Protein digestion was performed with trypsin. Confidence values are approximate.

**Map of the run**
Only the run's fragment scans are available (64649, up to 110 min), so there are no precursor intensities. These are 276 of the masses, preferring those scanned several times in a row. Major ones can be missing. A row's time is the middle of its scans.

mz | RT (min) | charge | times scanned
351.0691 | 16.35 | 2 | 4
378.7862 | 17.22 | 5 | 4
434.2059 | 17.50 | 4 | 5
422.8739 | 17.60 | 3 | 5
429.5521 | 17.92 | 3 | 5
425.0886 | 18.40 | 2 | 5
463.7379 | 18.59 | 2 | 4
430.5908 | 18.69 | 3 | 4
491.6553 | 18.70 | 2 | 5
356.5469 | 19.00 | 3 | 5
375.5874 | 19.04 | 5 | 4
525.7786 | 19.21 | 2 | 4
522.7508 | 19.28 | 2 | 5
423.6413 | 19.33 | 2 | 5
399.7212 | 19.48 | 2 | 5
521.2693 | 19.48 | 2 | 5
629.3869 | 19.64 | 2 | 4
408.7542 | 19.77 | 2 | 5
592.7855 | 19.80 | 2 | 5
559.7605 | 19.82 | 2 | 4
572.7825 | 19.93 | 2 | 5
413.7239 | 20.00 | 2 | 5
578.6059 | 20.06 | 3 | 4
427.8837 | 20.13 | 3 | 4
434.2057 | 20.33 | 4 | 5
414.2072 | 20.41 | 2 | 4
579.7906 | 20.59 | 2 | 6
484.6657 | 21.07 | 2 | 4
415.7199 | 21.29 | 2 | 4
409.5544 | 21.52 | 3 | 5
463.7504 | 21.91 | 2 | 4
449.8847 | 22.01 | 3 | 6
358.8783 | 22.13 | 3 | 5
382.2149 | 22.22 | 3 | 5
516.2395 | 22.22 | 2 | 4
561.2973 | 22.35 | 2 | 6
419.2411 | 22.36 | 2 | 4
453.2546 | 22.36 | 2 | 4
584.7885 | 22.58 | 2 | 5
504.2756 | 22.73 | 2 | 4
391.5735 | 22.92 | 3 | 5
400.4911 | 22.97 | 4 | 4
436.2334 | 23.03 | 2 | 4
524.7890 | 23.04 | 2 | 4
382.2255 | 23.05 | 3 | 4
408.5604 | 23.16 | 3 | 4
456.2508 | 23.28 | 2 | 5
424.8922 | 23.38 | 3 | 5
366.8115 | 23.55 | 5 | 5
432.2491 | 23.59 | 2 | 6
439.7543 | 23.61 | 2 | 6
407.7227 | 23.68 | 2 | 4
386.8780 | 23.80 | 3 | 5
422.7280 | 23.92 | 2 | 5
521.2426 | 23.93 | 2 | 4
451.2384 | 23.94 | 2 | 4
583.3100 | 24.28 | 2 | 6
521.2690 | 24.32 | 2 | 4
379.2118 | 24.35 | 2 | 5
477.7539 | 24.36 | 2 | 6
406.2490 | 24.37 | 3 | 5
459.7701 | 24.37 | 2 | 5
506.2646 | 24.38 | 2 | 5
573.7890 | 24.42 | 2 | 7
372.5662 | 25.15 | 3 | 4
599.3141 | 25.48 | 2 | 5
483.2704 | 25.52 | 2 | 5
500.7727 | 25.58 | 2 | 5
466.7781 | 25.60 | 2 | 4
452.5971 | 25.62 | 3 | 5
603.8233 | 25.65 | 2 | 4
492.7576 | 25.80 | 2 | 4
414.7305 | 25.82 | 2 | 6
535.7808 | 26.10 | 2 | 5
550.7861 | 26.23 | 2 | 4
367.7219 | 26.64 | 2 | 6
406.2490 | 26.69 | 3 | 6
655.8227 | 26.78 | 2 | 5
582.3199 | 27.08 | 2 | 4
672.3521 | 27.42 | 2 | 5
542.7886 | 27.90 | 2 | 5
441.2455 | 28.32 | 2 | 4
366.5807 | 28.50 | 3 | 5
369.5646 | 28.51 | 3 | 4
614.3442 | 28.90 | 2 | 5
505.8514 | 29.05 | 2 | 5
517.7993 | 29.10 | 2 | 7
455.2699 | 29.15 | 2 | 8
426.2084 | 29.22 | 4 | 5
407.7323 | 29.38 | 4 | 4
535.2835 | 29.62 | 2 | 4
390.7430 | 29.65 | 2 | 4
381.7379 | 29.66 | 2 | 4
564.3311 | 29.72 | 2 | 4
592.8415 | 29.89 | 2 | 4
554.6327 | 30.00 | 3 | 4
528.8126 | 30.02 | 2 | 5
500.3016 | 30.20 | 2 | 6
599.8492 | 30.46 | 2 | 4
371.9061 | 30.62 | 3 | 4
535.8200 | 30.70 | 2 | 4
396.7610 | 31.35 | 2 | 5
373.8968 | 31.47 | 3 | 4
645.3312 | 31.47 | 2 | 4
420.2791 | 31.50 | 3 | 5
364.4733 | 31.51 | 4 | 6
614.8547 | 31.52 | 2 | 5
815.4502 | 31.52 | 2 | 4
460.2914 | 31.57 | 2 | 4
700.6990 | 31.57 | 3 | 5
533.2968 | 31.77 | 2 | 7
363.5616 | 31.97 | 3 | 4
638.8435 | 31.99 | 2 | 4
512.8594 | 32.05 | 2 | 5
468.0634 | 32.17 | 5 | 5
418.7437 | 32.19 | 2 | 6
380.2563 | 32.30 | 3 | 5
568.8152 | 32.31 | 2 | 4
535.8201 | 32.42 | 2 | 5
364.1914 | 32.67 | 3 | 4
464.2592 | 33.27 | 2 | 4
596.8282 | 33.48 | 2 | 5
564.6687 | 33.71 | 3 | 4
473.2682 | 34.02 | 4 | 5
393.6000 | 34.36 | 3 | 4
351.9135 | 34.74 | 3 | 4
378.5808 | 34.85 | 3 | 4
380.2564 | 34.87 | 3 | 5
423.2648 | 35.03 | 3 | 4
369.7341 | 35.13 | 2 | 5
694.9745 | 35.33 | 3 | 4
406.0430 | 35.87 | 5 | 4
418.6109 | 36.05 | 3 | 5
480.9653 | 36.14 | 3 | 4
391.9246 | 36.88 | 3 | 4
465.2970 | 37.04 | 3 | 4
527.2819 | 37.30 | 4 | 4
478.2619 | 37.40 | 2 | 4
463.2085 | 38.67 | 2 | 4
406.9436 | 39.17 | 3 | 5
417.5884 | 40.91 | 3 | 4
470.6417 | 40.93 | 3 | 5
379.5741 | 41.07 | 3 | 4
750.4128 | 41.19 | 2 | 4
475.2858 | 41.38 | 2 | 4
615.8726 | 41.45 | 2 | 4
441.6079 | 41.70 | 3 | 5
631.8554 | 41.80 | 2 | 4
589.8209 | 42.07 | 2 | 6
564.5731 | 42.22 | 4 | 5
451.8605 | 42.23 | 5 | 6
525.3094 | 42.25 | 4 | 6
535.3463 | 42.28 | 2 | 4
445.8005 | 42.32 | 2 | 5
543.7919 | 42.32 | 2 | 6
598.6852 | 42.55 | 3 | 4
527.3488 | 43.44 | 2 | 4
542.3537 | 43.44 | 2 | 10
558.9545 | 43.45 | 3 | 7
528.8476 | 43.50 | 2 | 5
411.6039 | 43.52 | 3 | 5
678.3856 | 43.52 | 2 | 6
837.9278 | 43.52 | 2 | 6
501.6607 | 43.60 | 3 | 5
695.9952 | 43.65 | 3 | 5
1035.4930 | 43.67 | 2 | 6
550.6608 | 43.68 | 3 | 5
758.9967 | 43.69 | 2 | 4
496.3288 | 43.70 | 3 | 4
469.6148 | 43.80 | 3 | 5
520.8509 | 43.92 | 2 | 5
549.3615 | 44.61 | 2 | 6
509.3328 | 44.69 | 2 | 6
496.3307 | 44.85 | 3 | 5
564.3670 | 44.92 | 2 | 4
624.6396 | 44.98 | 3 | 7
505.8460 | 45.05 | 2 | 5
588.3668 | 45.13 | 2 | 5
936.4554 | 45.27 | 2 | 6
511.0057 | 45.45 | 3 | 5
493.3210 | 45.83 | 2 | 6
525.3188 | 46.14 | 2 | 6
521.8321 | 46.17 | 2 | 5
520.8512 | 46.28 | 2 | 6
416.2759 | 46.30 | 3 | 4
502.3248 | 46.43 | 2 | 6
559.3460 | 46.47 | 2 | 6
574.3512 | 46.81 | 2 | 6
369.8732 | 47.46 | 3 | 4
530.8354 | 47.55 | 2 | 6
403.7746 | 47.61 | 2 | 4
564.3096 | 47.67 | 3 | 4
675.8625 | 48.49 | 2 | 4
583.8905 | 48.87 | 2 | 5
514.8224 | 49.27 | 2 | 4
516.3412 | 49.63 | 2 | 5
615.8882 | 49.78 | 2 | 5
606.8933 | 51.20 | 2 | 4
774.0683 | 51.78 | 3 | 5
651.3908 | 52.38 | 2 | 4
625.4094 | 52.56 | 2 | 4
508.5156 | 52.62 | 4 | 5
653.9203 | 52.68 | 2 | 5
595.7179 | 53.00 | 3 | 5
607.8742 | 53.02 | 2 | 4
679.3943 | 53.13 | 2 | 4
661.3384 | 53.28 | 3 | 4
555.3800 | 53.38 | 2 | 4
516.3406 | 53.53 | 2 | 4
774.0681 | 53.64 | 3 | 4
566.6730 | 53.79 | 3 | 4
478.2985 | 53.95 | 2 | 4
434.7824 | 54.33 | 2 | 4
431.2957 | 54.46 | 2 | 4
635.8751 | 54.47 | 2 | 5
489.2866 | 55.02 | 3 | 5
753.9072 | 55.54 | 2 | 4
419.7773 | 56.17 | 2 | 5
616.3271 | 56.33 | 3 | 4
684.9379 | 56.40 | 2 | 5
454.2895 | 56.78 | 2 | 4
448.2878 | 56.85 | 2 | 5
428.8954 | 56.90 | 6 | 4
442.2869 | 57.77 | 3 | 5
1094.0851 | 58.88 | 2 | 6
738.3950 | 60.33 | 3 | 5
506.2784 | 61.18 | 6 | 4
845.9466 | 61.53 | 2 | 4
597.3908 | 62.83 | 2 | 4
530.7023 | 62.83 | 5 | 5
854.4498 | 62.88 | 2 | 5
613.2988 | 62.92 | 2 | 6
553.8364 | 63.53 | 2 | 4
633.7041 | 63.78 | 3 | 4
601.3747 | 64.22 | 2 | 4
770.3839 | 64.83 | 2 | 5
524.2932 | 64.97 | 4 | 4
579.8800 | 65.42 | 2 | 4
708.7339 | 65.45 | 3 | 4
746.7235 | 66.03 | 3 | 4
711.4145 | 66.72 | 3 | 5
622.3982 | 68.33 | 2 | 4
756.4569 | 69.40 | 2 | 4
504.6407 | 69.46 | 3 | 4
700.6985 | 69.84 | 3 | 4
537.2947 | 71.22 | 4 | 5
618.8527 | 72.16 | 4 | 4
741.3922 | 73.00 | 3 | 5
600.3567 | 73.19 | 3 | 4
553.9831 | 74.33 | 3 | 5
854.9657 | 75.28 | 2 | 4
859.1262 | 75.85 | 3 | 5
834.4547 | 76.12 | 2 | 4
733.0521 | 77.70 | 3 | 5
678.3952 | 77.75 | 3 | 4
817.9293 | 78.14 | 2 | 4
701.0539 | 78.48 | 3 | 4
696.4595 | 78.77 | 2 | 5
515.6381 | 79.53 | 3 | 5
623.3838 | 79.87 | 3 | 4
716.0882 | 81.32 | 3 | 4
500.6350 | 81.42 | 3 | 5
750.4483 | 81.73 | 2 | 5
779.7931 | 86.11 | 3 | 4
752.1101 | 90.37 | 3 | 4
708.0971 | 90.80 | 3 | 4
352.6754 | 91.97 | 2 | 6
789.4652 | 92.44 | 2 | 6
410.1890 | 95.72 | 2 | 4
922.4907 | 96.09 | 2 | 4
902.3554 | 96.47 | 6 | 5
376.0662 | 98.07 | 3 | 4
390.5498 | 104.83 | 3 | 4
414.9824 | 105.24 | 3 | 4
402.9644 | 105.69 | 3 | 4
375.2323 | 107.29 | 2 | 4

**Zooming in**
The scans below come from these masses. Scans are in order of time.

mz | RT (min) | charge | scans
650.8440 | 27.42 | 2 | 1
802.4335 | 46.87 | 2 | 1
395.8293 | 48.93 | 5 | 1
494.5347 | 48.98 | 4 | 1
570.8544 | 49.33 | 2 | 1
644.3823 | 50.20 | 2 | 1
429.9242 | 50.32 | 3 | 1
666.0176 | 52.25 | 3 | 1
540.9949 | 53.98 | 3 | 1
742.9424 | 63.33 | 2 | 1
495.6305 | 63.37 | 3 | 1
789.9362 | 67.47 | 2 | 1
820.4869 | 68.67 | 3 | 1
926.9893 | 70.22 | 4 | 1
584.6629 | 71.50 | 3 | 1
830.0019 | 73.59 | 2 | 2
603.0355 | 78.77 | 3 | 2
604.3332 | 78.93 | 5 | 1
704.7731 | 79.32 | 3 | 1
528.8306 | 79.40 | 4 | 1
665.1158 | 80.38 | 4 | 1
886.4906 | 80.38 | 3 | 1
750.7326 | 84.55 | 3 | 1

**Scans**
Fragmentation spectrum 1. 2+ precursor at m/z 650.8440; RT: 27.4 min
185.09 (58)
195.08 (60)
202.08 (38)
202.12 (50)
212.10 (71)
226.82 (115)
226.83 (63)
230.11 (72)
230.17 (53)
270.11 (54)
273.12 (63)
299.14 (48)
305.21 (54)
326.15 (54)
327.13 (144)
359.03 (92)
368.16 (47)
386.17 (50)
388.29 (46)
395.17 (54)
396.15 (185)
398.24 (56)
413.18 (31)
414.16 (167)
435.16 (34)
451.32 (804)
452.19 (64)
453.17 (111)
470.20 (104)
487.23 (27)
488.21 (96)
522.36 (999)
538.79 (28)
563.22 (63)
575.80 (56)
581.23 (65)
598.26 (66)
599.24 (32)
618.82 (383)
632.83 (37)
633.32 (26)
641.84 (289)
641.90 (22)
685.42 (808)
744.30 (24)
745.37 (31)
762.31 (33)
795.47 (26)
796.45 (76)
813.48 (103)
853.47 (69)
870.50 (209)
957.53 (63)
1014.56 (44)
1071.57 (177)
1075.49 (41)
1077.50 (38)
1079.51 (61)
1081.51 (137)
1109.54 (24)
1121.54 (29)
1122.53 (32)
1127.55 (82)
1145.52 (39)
Best hit: QTGGSGQYAK(+304.21) (prob. 99%)
Assignments: int GGS 202.08 | a2 202.12 | b2-H2O 212.10 | b2 230.11 | b3-NH3 270.11 | int SGQ 273.12 | cleaved tag 305.21 | b4-H2O 326.15 | b4-NH3 327.13 | b5-H2O 413.18 | b5-NH3 414.16 | y1 451.32 | b6-H2O 470.20 | b6 488.21 | y2 522.36 | b7-H2O 598.26 | b7-NH3 599.24 | prec-H2O++ 641.84 | y3 685.42 | b8-NH3 762.31 | y4-H2O 795.47 | y4-NH3 796.45 | y4 813.48 | y5-NH3 853.47 | y5 870.50 | y6 957.53 | y7 1014.56 | y8 1071.57

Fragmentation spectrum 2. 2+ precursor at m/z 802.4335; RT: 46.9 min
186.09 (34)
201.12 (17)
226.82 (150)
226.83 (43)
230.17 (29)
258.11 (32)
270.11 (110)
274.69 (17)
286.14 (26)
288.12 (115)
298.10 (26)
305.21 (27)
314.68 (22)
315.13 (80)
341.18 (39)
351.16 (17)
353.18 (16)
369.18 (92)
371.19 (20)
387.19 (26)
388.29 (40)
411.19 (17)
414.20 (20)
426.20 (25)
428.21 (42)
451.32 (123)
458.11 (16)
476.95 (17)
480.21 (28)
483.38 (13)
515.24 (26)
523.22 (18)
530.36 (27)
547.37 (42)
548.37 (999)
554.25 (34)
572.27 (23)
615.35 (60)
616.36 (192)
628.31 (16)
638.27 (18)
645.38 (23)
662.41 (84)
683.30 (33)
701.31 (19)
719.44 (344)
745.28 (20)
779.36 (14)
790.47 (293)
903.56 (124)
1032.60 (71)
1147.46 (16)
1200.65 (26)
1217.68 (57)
Best hit: GETVGQELAGNPK(+304.21) (prob. 99%)
Assignments: int GQ 186.09 | int TV 201.12 | int QE 258.11 | b3-H2O 270.11 | b3 288.12 | cleaved tag 305.21 | int GQE 315.13 | int QEL-H2O 353.18 | b4-H2O 369.18 | int QEL 371.19 | b4 387.19 | int VGQE 414.20 | b5-H2O 426.20 | int GQEL 428.21 | y1 451.32 | y2-H2O 530.36 | y2 548.37 | b6-H2O 554.25 | b6 572.27 | y3-NH3 645.38 | y3 662.41 | b7-H2O 683.30 | b7 701.31 | y4 719.44 | y5 790.47 | y6 903.56 | y7 1032.60 | y9-NH3 1200.65 | y9 1217.68

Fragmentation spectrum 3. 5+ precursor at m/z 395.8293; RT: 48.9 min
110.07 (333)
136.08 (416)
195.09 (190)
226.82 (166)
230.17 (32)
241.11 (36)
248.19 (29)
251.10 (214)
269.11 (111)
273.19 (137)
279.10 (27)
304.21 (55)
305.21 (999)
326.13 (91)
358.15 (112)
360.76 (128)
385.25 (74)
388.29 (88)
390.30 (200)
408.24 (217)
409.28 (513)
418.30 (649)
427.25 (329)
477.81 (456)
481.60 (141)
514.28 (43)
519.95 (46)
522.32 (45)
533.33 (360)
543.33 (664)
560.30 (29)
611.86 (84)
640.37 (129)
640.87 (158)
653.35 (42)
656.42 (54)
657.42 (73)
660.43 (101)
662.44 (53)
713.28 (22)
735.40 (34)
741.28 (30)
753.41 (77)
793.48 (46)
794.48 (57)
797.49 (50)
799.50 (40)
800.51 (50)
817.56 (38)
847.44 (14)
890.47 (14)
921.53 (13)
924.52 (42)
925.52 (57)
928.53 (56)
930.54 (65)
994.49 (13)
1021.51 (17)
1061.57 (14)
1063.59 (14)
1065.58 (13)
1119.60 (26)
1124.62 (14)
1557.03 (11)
Best hit: (+304.21)-LDYGHMHPIRK(+304.21) (prob. 99%)
Assignments: H immonium 110.07 | Y immonium 136.08 | int GH 195.09 | int HM-CO 241.11 | int DY-CO 251.10 | int HM 269.11 | y4+++ 273.19 | int DY 279.10 | y2++ 304.21 | cleaved tag 305.21 | int GHM 326.13 | int YGH 358.15 | y3++ 360.76 | a1 390.30 | y7+++ 408.24 | y4++ 409.28 | b1 418.30 | y8+++ 427.25 | y5++ 477.81 | y9+++ 481.60 | y10+++ 519.95 | b2 533.33 | y6++ 543.33 | y7++ 611.86 | y8++ 640.37 | y8++ M+1 640.87 | b4-H2O 735.40 | b4 753.41 | y4 817.56 | b5 890.47 | b6 1021.51

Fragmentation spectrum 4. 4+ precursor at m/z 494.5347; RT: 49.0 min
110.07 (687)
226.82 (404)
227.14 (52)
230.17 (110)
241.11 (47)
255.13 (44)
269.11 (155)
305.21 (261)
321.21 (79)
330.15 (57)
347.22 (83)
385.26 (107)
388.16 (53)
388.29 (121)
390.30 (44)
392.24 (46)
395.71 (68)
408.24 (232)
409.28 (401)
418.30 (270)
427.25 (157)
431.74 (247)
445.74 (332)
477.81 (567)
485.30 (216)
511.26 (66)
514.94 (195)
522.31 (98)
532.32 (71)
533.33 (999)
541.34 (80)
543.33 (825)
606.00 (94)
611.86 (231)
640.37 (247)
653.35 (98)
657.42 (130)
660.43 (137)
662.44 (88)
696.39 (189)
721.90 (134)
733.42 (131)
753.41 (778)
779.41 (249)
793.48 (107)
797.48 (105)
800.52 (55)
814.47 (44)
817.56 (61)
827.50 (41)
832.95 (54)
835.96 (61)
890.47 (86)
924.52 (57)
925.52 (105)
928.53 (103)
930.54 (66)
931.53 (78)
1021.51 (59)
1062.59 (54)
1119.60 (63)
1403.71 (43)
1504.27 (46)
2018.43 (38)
The same neutral mass as scan 3, in a different charge state and at about the same time. Recurring here: scan 3's y4, y4++, y5++, y6++, y7++, y7+++, y8++ and y8+++.
Best hit: (+304.21)-LDYGHMHPIRK(+304.21) (prob. 99%)
Assignments: H immonium 110.07 | int HM-CO 241.11 | int HM 269.11 | cleaved tag 305.21 | a1 390.30 | y7+++ 408.24 | y4++ 409.28 | b1 418.30 | y8+++ 427.25 | b5++ 445.74 | y5++ 477.81 | b6++ 511.26 | b2 533.33 | y6++ 543.33 | y7++ 611.86 | y8++ 640.37 | b3 696.39 | y9++ 721.90 | b4 753.41 | y10++ 779.41 | y4 817.56 | b5 890.47 | b6 1021.51

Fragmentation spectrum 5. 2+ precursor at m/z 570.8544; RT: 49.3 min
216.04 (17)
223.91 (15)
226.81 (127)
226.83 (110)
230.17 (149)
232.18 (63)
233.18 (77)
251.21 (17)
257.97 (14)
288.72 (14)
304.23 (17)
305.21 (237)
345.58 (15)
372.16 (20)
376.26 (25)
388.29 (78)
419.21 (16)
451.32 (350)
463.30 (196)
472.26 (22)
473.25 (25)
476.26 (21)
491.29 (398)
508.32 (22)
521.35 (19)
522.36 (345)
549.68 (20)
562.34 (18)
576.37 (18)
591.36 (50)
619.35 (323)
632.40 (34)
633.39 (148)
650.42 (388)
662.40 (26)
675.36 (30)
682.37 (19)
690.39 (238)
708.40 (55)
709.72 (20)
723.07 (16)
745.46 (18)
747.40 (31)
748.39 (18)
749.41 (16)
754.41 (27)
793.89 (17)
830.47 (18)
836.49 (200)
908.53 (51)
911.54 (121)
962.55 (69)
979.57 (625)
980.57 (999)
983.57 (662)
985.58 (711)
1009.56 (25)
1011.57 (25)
Best hit: no confident match

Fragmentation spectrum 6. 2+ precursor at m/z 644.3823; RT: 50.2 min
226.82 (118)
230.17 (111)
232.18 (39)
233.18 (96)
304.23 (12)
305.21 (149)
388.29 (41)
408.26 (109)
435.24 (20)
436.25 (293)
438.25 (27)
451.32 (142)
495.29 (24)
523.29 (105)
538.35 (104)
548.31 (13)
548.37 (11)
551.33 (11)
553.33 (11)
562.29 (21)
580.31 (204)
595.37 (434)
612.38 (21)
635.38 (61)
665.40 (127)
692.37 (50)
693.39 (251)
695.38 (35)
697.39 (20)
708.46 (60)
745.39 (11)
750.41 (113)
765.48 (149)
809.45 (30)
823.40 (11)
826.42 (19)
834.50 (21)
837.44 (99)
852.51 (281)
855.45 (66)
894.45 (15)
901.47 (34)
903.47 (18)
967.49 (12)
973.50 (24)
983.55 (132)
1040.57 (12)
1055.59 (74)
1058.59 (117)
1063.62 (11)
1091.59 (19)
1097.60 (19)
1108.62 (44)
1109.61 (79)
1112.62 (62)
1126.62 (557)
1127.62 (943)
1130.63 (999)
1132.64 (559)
Best hit: (+304.21)-MSGIGSK(+304.21) (prob. 99%)
Assignments: cleaved tag 305.21 | a1 408.26 | b1 436.25 | y1 451.32 | a2 495.29 | b2 523.29 | y2 538.35 | b3-H2O 562.29 | b3 580.31 | y3 595.37 | prec-H2O++ 635.38 | a4 665.40 | b4 693.39 | y4 708.46 | b5 750.41 | y5 765.48 | a6 809.45 | y6-H2O 834.50 | b6 837.44 | y6 852.51

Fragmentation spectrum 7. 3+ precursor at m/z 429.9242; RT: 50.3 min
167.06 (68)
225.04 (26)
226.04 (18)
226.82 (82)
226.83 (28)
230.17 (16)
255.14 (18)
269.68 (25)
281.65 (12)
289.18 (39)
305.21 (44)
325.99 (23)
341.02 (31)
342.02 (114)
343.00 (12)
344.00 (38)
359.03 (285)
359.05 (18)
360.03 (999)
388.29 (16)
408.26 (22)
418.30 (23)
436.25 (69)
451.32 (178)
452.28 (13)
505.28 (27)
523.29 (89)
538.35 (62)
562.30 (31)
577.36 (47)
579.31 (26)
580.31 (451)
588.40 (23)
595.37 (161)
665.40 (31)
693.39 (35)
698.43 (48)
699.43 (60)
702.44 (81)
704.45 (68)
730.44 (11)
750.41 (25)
The same neutral mass as scan 6, in a different charge state and at about the same time. The peaks in common include that scan's b1, b2, b3, b4, b5, y1, y2 and y3.
Best hit: (+304.21)-MSGIGSK(+304.21) (prob. 99%)
Assignments: y2++ 269.68 | y3-H2O++ 289.18 | cleaved tag 305.21 | a1 408.26 | b1 436.25 | y1 451.32 | b2-H2O 505.28 | b2 523.29 | y2 538.35 | b3-H2O 562.30 | y3-H2O 577.36 | b3 580.31 | y3 595.37 | a4 665.40 | b4 693.39 | b5 750.41

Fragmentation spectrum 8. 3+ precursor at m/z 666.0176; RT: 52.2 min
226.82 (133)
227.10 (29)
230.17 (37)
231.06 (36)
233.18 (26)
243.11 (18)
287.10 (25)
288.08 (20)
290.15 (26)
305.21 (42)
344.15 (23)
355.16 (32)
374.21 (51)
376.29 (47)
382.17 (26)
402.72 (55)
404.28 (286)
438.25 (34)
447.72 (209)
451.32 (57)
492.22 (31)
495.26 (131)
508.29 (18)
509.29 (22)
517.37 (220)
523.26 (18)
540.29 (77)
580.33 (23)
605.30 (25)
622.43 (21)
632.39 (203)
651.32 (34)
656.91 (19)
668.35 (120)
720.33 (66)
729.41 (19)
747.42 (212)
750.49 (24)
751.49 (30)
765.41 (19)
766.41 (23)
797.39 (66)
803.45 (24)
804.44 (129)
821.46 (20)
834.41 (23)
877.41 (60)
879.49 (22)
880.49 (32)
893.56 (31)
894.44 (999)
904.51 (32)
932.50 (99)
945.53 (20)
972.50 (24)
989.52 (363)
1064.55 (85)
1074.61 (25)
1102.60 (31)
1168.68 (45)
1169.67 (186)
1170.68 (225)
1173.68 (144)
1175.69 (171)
Best hit: (+304.21)-VIDDGQGIPEQHLDR (prob. 99%)
Assignments: int PE 227.10 | int DD 231.06 | int GQG 243.11 | int DDG 288.08 | y2 290.15 | cleaved tag 305.21 | int IDD 344.15 | int PEQ 355.16 | a1 376.29 | b1 404.28 | y7++ 447.72 | int PEQH 492.22 | y8-H2O++ 495.26 | b2 517.37 | y4-NH3 523.26 | y4 540.29 | int PEQHL 605.30 | b3 632.39 | y5-NH3 651.32 | y5 668.35 | int PEQHLD 720.33 | b4-H2O 729.41 | b4 747.42 | y6 797.39 | b5 804.44 | y7-NH3 877.41 | y7 894.44 | a6 904.51 | b6 932.50 | b7-NH3 972.50 | b7 989.52 | y9 1064.55 | a8 1074.61 | b8 1102.60

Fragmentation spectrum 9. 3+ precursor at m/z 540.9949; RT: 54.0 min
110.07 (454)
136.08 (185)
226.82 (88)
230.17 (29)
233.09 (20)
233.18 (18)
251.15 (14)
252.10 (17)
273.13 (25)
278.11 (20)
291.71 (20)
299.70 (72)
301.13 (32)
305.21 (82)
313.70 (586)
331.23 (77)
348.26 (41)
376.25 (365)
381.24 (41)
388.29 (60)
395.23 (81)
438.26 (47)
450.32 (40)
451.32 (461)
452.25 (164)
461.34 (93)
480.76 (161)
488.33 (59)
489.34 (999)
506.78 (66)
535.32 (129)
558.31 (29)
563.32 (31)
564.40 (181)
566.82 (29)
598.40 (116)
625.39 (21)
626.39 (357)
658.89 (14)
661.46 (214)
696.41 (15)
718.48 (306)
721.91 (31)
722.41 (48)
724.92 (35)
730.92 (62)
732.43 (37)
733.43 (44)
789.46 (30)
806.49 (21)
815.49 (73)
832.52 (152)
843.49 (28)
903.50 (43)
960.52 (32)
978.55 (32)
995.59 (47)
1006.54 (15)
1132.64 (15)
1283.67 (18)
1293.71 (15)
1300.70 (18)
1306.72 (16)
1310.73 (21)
Best hit: (+304.21)-AIHYNGPLK(+304.21) (prob. 99%)
Assignments: H immonium 110.07 | Y immonium 136.08 | int IH 251.15 | int HY-CO 273.13 | int YN 278.11 | int HY 301.13 | cleaved tag 305.21 | b3++ 313.70 | y3++ 331.23 | a1 348.26 | b1 376.25 | b4++ 395.23 | y1 451.32 | b5++ 452.25 | a2 461.34 | b6++ 480.76 | b2 489.34 | prec-NH3+++ 535.32 | y7-NH3++ 558.31 | y2 564.40 | y7++ 566.82 | a3 598.40 | b3 626.39 | y3 661.46 | y4 718.48 | b4 789.46 | y5-NH3 815.49 | y5 832.52 | b5 903.50 | b6 960.52 | y6-NH3 978.55 | y6 995.59 | y7 1132.64

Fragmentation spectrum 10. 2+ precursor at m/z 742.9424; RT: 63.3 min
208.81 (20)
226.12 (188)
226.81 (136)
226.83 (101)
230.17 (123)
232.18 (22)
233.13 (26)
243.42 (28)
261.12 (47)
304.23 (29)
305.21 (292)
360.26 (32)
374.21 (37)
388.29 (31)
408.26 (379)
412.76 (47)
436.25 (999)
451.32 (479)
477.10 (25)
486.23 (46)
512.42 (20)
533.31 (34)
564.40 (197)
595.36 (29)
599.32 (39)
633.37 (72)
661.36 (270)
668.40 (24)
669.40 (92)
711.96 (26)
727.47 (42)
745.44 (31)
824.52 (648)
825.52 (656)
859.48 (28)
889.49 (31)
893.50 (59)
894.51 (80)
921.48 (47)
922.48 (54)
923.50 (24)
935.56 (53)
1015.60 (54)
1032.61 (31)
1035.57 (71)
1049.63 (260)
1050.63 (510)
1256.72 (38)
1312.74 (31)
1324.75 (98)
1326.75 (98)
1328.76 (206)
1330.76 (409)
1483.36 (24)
Best hit: (+304.21)-MPQPYIK(+304.21) (prob. 99%)
Assignments: int PQ 226.12 | int PY-CO 233.13 | int PY 261.12 | cleaved tag 305.21 | int PYI 374.21 | a1 408.26 | y4++ 412.76 | b1 436.25 | y1 451.32 | int PQPY 486.23 | b2 533.31 | y2 564.40 | int PQPYI 599.32 | a3 633.37 | b3 661.36 | y3 727.47 | y4 824.52 | y4 M+1 825.52 | b5 921.48 | b5 M+1 922.48 | y5-NH3 935.56 | y6-NH3 1032.61 | y6 1049.63

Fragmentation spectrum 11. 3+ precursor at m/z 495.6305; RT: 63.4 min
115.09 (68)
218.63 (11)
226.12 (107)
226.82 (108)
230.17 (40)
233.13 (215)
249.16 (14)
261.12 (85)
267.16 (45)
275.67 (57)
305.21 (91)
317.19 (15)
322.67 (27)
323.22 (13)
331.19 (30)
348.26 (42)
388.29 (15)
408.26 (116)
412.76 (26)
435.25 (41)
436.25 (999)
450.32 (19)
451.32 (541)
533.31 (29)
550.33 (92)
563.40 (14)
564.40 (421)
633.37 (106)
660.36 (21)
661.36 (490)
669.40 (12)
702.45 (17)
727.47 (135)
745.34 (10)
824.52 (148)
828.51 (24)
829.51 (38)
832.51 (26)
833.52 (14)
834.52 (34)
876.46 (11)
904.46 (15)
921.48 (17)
The same neutral mass as scan 10, in a different charge state and at about the same time. Shared peaks include scan 10's b2, b3, b5, y1, y2, y3, y4 and y4++.
Best hit: (+304.21)-MPQPYIK(+304.21) (prob. 99%)
Assignments: int PQ 226.12 | int PY-CO 233.13 | int PY 261.12 | cleaved tag 305.21 | a1 408.26 | y4++ 412.76 | b1 436.25 | y1 451.32 | b2 533.31 | y2 564.40 | a3 633.37 | b3 661.36 | y3 727.47 | y4 824.52 | b5-NH3 904.46 | b5 921.48

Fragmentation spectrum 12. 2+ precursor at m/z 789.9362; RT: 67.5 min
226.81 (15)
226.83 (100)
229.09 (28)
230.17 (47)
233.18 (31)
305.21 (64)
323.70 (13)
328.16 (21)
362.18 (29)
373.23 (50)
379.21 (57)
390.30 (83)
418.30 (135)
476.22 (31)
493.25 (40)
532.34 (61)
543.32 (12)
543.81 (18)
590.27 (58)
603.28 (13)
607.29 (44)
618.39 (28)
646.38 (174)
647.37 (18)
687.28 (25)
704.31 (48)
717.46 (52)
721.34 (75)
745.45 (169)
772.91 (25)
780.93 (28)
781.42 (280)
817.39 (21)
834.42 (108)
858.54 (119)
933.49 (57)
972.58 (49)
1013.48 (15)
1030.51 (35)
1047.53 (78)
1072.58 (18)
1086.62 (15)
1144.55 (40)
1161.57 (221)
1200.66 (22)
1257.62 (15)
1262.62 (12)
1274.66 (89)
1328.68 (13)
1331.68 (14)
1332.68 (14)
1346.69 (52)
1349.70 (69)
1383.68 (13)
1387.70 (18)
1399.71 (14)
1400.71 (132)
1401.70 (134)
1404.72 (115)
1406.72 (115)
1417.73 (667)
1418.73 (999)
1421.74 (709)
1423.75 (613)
Best hit: (+304.21)-LNNVLNNNFGR (prob. 99%)
Assignments: cleaved tag 305.21 | int NNV 328.16 | y3-NH3 362.18 | y3 379.21 | a1 390.30 | b1 418.30 | y4-NH3 476.22 | y4 493.25 | b2 532.34 | y5-NH3 590.27 | y5 607.29 | a3 618.39 | b3 646.38 | y6-NH3 704.31 | a4 717.46 | y6 721.34 | b4 745.45 | prec-H2O++ 780.93 | prec-NH3++ 781.42 | y7-NH3 817.39 | y7 834.42 | b5 858.54 | y8 933.49 | b6 972.58 | y9-NH3 1030.51 | y9 1047.53 | b7 1086.62 | y10-NH3 1144.55 | y10 1161.57 | b8 1200.66

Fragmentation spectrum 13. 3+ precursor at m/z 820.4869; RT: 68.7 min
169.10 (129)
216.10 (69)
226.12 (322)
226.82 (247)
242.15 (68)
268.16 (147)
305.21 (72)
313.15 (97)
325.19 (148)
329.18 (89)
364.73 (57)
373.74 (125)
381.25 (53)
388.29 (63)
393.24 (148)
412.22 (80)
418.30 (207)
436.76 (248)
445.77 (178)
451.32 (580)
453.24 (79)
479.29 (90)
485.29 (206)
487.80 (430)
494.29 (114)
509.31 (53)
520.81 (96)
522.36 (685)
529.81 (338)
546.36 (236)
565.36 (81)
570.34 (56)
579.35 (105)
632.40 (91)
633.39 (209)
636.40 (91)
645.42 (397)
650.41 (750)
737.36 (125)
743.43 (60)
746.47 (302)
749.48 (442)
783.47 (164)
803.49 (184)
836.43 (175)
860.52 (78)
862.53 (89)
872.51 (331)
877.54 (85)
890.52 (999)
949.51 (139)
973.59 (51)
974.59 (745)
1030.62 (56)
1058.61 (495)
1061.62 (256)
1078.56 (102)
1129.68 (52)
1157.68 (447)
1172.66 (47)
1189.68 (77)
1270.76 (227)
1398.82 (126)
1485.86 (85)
Best hit: (+304.21)-IQVTGSPAVLQSPQVQAK(+304.21) (prob. 99%)
Assignments: int PA 169.10 | int QS 216.10 | int PQ 226.12 | int LQ 242.15 | int PAV 268.16 | cleaved tag 305.21 | int QSP 313.15 | int PQV 325.19 | int QVT 329.18 | int PAVL 381.25 | int SPQV 412.22 | b1 418.30 | y1 451.32 | int PQVQ 453.24 | y6-NH3++ 479.29 | y6++ 487.80 | int PAVLQ 509.31 | y2 522.36 | b2 546.36 | y3-H2O 632.40 | y3-NH3 633.39 | b3 645.42 | y3 650.41 | b4 746.47 | y4 749.48 | b5 803.49 | y5-NH3 860.52 | a6 862.53 | b6-H2O 872.51 | y5 877.54 | b6 890.52 | y6 974.59 | a8 1030.62 | b8 1058.61 | y7 1061.62 | a9 1129.68 | b9 1157.68 | y8-NH3 1172.66 | y8 1189.68 | b10 1270.76 | b11 1398.82 | b12 1485.86
Looks chimeric with: (+304.21)-ESTDVLEEQDQVFANK(+304.21), charge 3, m/z 820.76; its peaks: y2 565.36 | y3 636.40 | b4 737.36 | y4 783.47 | b5 836.43 | b6 949.51 | b7 1078.56

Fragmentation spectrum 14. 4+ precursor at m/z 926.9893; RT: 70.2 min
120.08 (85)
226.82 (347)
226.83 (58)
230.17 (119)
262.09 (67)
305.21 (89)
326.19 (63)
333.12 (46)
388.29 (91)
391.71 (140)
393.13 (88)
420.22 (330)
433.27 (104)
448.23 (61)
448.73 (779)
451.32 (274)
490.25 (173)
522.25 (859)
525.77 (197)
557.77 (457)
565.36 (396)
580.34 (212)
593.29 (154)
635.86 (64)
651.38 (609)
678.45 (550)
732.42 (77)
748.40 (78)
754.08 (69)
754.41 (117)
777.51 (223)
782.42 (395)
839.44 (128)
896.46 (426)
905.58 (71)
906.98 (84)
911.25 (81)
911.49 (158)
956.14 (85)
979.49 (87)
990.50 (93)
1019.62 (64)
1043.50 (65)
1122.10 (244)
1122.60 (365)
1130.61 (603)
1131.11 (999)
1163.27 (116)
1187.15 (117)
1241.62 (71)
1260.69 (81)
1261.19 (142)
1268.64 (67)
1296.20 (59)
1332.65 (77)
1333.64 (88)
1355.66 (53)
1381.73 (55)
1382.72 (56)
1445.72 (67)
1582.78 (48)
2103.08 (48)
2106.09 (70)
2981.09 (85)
Best hit: (+304.21)-GAFAMGGM(+15.99)AAFIPSK(+304.21)DEEHNNQVLNK(+304.21) (prob. 99%)
Assignments: F immonium 120.08 | int GGM(+15.99) 262.09 | cleaved tag 305.21 | int GGM(+15.99)A 333.12 | int MGGM(+15.99) 393.13 | b2 433.27 | y1 451.32 | y2 565.36 | b3 580.34 | y8++ 635.86 | b4 651.38 | y3 678.45 | int PSK(+304.21)D 732.42 | y14+++ 754.08 | y14+++ M+1 754.41 | y4 777.51 | b5 782.42 | b6 839.44 | b7 896.46 | y5 905.58 | b8-CH4SO 979.49 | int PSK(+304.21)DEE 990.50 | y6 1019.62 | b8 1043.50 | y14-NH3++ 1122.10 | y14-NH3++ M+1 1122.60 | y14++ 1130.61 | y14++ M+1 1131.11 | y15++ 1187.15 | y16++ 1260.69 | y16++ M+1 1261.19 | b11-CH4SO 1268.64 | y17++ 1296.20 | b11 1332.65 | b12-CH4SO 1381.73 | y9-NH3 1382.72 | b12 1445.72

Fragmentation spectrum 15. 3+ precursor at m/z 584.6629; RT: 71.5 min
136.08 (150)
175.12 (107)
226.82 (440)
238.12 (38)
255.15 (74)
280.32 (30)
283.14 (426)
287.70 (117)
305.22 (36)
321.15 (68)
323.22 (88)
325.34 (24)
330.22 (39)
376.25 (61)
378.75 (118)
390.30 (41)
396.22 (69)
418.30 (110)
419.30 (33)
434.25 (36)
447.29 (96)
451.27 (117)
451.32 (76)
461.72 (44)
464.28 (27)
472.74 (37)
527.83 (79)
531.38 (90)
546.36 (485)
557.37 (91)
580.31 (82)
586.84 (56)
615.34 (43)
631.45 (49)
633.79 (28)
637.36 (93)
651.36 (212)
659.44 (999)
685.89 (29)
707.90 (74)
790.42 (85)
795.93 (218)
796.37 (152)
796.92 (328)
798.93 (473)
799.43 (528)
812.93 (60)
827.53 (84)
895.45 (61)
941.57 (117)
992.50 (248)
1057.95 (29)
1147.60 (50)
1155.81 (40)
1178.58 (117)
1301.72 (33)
Best hit: (+304.21)-LRWPVSEEIYR (prob. 99%)
Assignments: Y immonium 136.08 | y1 175.12 | b2++ 287.70 | cleaved tag 305.22 | y2-NH3 321.15 | a1 390.30 | b1 418.30 | y3 451.27 | b2-NH3 557.37 | y4 580.31 | b7++ 586.84 | b8++ 651.36 | b9++ 707.90 | y6 796.37 | y7 895.45 | y8 992.50 | y9 1178.58 | b8 1301.72

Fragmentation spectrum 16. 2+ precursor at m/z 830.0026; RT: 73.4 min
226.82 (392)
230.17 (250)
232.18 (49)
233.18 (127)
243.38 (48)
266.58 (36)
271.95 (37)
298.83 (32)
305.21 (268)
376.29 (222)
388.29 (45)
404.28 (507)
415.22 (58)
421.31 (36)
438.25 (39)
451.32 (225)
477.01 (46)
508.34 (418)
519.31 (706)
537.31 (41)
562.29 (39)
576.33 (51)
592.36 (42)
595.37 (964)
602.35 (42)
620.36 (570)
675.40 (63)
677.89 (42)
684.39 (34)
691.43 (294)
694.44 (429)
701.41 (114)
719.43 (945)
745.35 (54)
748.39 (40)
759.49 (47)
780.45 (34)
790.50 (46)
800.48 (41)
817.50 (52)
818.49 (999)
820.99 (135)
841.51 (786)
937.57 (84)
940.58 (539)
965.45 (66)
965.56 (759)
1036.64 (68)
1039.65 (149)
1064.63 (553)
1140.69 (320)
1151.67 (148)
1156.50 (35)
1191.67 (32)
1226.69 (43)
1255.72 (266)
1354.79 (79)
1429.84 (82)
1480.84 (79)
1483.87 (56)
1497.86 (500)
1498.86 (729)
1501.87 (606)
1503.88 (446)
Best hit: (+304.21)-VDTVVFVSGK(+304.21) (prob. 99%)
Assignments: cleaved tag 305.21 | a1 376.29 | b1 404.28 | int DTVV 415.22 | y1 451.32 | y2 508.34 | b2 519.31 | a3 592.36 | y3 595.37 | b3-H2O 602.35 | b3 620.36 | a4 691.43 | y4 694.44 | b4-H2O 701.41 | b4 719.43 | a5 790.50 | b5-H2O 800.48 | b5 818.49 | prec-H2O++ 820.99 | y5 841.51 | a6 937.57 | y6 940.58 | b6 965.56 | a7 1036.64 | y7 1039.65 | b7 1064.63 | y8 1140.69 | b8 1151.67 | y9 1255.72

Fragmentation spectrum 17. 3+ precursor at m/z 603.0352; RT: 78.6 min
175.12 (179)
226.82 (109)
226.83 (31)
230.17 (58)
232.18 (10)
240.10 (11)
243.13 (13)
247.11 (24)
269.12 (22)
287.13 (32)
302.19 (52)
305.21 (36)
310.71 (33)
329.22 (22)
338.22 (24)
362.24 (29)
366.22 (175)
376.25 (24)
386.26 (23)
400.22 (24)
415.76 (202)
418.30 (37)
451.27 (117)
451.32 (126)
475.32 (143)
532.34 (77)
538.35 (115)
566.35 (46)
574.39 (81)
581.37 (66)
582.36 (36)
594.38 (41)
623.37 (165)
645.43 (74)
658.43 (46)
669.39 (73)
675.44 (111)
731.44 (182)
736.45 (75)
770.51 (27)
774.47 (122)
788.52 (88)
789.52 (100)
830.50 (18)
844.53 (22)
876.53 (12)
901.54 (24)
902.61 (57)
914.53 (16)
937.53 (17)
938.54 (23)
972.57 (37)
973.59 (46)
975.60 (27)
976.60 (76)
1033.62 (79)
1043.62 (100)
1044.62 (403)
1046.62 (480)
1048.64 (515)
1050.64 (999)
Best hit: (+304.21)-AVQQVAAVLGDK(+304.21) (prob. 90%)
Assignments: cleaved tag 305.21 | b1 376.25 | y1 451.32 | b2 475.32 | y2 566.35 | y3 623.37 | b4 731.44 | y4 736.45 | b5 830.50 | b6 901.54 | b7 972.57

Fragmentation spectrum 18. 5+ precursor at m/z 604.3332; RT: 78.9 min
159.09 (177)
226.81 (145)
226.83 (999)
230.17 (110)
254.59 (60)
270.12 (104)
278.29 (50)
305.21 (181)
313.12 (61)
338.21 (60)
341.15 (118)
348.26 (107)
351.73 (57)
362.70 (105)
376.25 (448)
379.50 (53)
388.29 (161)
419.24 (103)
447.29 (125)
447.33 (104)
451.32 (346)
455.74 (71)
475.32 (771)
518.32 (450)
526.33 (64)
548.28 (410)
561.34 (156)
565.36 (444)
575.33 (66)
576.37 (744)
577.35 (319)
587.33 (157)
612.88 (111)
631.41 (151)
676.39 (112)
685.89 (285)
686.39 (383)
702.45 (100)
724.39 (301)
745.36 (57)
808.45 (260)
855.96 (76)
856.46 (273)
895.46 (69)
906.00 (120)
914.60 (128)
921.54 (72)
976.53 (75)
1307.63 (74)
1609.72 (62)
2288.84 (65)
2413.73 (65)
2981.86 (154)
Best hit: (+304.21)-AAAIAVIHTAM(+15.99)PAGDVWTIDQNK(+304.21) (prob. 99%)
Assignments: W immonium 159.09 | cleaved tag 305.21 | int PAGD 341.15 | a1 348.26 | b1 376.25 | b2 447.29 | y1 451.32 | b3 518.32 | b8++ 526.33 | y2 565.36 | b4 631.41 | y3-NH3 676.39 | b11++ 685.89 | b11++ M+1 686.39 | b5 702.45 | y4 808.45 | b15++ 855.96 | b7 914.60 | y5 921.54

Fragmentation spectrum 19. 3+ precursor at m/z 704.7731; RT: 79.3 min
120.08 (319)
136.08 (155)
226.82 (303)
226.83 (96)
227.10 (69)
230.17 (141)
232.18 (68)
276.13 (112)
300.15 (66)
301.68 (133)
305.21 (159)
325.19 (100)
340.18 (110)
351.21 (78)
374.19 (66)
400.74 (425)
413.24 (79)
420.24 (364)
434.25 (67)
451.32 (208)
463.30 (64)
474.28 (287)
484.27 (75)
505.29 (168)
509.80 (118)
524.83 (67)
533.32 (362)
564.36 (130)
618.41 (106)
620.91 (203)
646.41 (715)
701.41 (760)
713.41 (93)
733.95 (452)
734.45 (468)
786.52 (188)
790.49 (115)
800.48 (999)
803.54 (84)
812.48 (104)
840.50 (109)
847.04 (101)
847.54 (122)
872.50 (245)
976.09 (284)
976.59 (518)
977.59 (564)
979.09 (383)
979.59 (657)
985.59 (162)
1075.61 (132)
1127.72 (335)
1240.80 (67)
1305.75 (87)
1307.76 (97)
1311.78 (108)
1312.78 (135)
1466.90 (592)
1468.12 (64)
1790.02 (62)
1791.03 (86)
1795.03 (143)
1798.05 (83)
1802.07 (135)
Best hit: (+304.21)-DLLPELPVQPVRK(+304.21) (prob. 99%)
Assignments: cleaved tag 305.21 | int PVQ 325.19 | int LPE 340.18 | b1 420.24 | y1 451.32 | b2 533.32 | y7++ 564.36 | a3 618.41 | y8++ 620.91 | b3 646.41 | y10++ 733.95 | y10++ M+1 734.45 | y4-NH3 786.52 | y11++ 790.49 | y4 803.54 | y12++ 847.04 | y12++ M+1 847.54 | b5 872.50 | b6 985.59 | y7 1127.72 | y8 1240.80 | y10 1466.90

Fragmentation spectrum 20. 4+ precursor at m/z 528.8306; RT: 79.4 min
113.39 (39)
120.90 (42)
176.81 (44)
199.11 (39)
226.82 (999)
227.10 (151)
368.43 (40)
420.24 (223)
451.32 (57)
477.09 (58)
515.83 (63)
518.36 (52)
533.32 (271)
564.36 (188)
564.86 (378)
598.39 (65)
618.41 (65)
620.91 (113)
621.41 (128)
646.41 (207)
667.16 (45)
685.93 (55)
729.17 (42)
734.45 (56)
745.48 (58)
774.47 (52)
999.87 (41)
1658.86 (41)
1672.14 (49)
The same neutral mass as scan 19, in a different charge state and at about the same time. Recurring here: scan 19's b1, b2, b3, y1, y7++ and y8++.
Best hit: (+304.21)-DLLPELPVQPVRK(+304.21) (prob. 99%)
Assignments: b1 420.24 | y1 451.32 | y6++ 515.83 | b2 533.32 | y7++ 564.36 | a3 618.41 | y8++ 620.91 | y8++ M+1 621.41 | b3 646.41

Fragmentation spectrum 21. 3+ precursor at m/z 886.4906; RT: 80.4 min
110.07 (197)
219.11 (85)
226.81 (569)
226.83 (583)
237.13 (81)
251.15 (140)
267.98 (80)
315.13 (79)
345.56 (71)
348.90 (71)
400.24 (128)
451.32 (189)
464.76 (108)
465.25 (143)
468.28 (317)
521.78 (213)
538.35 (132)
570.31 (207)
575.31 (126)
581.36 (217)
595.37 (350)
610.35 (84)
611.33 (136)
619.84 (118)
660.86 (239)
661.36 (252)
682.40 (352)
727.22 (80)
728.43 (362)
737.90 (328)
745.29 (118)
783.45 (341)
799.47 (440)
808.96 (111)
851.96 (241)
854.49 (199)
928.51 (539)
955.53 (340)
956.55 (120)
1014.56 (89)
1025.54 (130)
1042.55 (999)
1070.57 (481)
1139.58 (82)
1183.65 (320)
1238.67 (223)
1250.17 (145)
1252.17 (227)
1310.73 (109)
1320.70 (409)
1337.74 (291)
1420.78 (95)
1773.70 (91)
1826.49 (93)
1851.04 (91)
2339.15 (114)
Best hit: (+304.21)-YLFAENPVVHLDTATSGSK(+304.21) (prob. 90%)
Assignments: H immonium 110.07 | int FA 219.11 | int VH 237.13 | int HL 251.15 | int AEN 315.13 | y1 451.32 | b1 468.28 | y2 538.35 | b2 581.36 | y3 595.37 | y10++ 660.86 | y10++ M+1 661.36 | y4 682.40 | b3 728.43 | b10++ 737.90 | y5 783.45 | b4 799.47 | b12++ 851.96 | y6 854.49 | b5 928.51 | y7 955.53 | a6 1014.56 | b6-NH3 1025.54 | b6 1042.55 | y8 1070.57 | y9 1183.65 | b8 1238.67 | y10 1320.70 | b9 1337.74

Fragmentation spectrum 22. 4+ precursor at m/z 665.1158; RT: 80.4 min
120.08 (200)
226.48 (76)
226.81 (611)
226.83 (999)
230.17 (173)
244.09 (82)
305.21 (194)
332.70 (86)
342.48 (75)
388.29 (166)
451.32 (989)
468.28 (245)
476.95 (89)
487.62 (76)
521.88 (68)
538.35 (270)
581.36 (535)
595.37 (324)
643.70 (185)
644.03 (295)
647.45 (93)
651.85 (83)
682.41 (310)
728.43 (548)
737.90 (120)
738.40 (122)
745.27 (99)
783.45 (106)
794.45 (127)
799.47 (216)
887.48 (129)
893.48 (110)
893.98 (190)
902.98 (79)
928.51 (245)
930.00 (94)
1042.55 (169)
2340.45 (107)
Same neutral mass as scan 21, in a different charge state and at about the same time. Shared peaks include scan 21's b5, b6, b10++, y1, y2, y3, y4 and y5.
Best hit: (+304.21)-YLFAENPVVHLDTATSGSK(+304.21) (prob. 99%)
Assignments: F immonium 120.08 | int EN 244.09 | cleaved tag 305.21 | y4-H2O++ 332.70 | y1 451.32 | b1 468.28 | y2 538.35 | b2 581.36 | y3 595.37 | y10-H2O++ 651.85 | y4 682.41 | b3 728.43 | b10++ 737.90 | b10++ M+1 738.40 | y5 783.45 | b11++ 794.45 | b4 799.47 | b13-H2O++ 893.48 | b13-NH3++ 893.98 | b5 928.51 | y15++ 930.00 | b6 1042.55

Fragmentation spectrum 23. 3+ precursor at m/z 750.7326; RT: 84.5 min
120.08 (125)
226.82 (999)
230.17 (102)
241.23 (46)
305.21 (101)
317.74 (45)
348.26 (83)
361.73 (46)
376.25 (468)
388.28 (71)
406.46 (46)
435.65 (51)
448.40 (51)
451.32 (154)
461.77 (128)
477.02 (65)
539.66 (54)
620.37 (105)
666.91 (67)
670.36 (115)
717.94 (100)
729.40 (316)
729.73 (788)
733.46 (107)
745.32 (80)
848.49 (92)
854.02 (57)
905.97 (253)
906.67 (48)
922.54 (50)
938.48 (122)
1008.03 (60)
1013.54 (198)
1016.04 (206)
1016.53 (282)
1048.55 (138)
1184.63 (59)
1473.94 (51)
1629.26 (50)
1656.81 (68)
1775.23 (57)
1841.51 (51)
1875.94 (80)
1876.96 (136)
Best hit: (+304.21)-APFLDM(+15.99)AFDEWRK(+304.21) (prob. 99%)
Assignments: F immonium 120.08 | cleaved tag 305.21 | a1 348.26 | b1 376.25 | y1 451.32 | y4++ 461.77 | b3 620.37 | prec-CH4SO+++ 729.40 | prec-CH4SO+++ M+1 729.73 | b4 733.46 | b5 848.49 | y4 922.54 | b7-H2O 1048.55 | y6 1184.63

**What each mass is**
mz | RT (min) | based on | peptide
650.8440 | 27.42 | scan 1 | QTGGSGQYAK(+304.21)
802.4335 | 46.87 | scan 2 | GETVGQELAGNPK(+304.21)
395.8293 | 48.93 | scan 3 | (+304.21)-LDYGHMHPIRK(+304.21)
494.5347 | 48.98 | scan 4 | (+304.21)-LDYGHMHPIRK(+304.21)
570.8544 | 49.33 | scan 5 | unknown
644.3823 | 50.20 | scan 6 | (+304.21)-MSGIGSK(+304.21)
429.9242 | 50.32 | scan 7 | (+304.21)-MSGIGSK(+304.21)
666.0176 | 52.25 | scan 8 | (+304.21)-VIDDGQGIPEQHLDR
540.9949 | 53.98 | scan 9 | (+304.21)-AIHYNGPLK(+304.21)
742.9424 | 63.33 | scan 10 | (+304.21)-MPQPYIK(+304.21)
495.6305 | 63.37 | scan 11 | (+304.21)-MPQPYIK(+304.21)
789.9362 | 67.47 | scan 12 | (+304.21)-LNNVLNNNFGR
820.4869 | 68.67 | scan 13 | (+304.21)-IQVTGSPAVLQSPQVQAK(+304.21)
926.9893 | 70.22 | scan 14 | (+304.21)-GAFAMGGM(+15.99)AAFIPSK(+304.21)DEEHNNQVLNK(+304.21)
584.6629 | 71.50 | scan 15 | (+304.21)-LRWPVSEEIYR
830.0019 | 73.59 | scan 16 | (+304.21)-VDTVVFVSGK(+304.21)
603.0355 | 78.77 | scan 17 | (+304.21)-AVQQVAAVLGDK(+304.21)
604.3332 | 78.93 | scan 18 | (+304.21)-AAAIAVIHTAM(+15.99)PAGDVWTIDQNK(+304.21)
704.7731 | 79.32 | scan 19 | (+304.21)-DLLPELPVQPVRK(+304.21)
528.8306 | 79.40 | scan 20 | (+304.21)-DLLPELPVQPVRK(+304.21)
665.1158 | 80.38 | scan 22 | (+304.21)-YLFAENPVVHLDTATSGSK(+304.21)
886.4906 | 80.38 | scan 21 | (+304.21)-YLFAENPVVHLDTATSGSK(+304.21)
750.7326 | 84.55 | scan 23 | (+304.21)-APFLDM(+15.99)AFDEWRK(+304.21)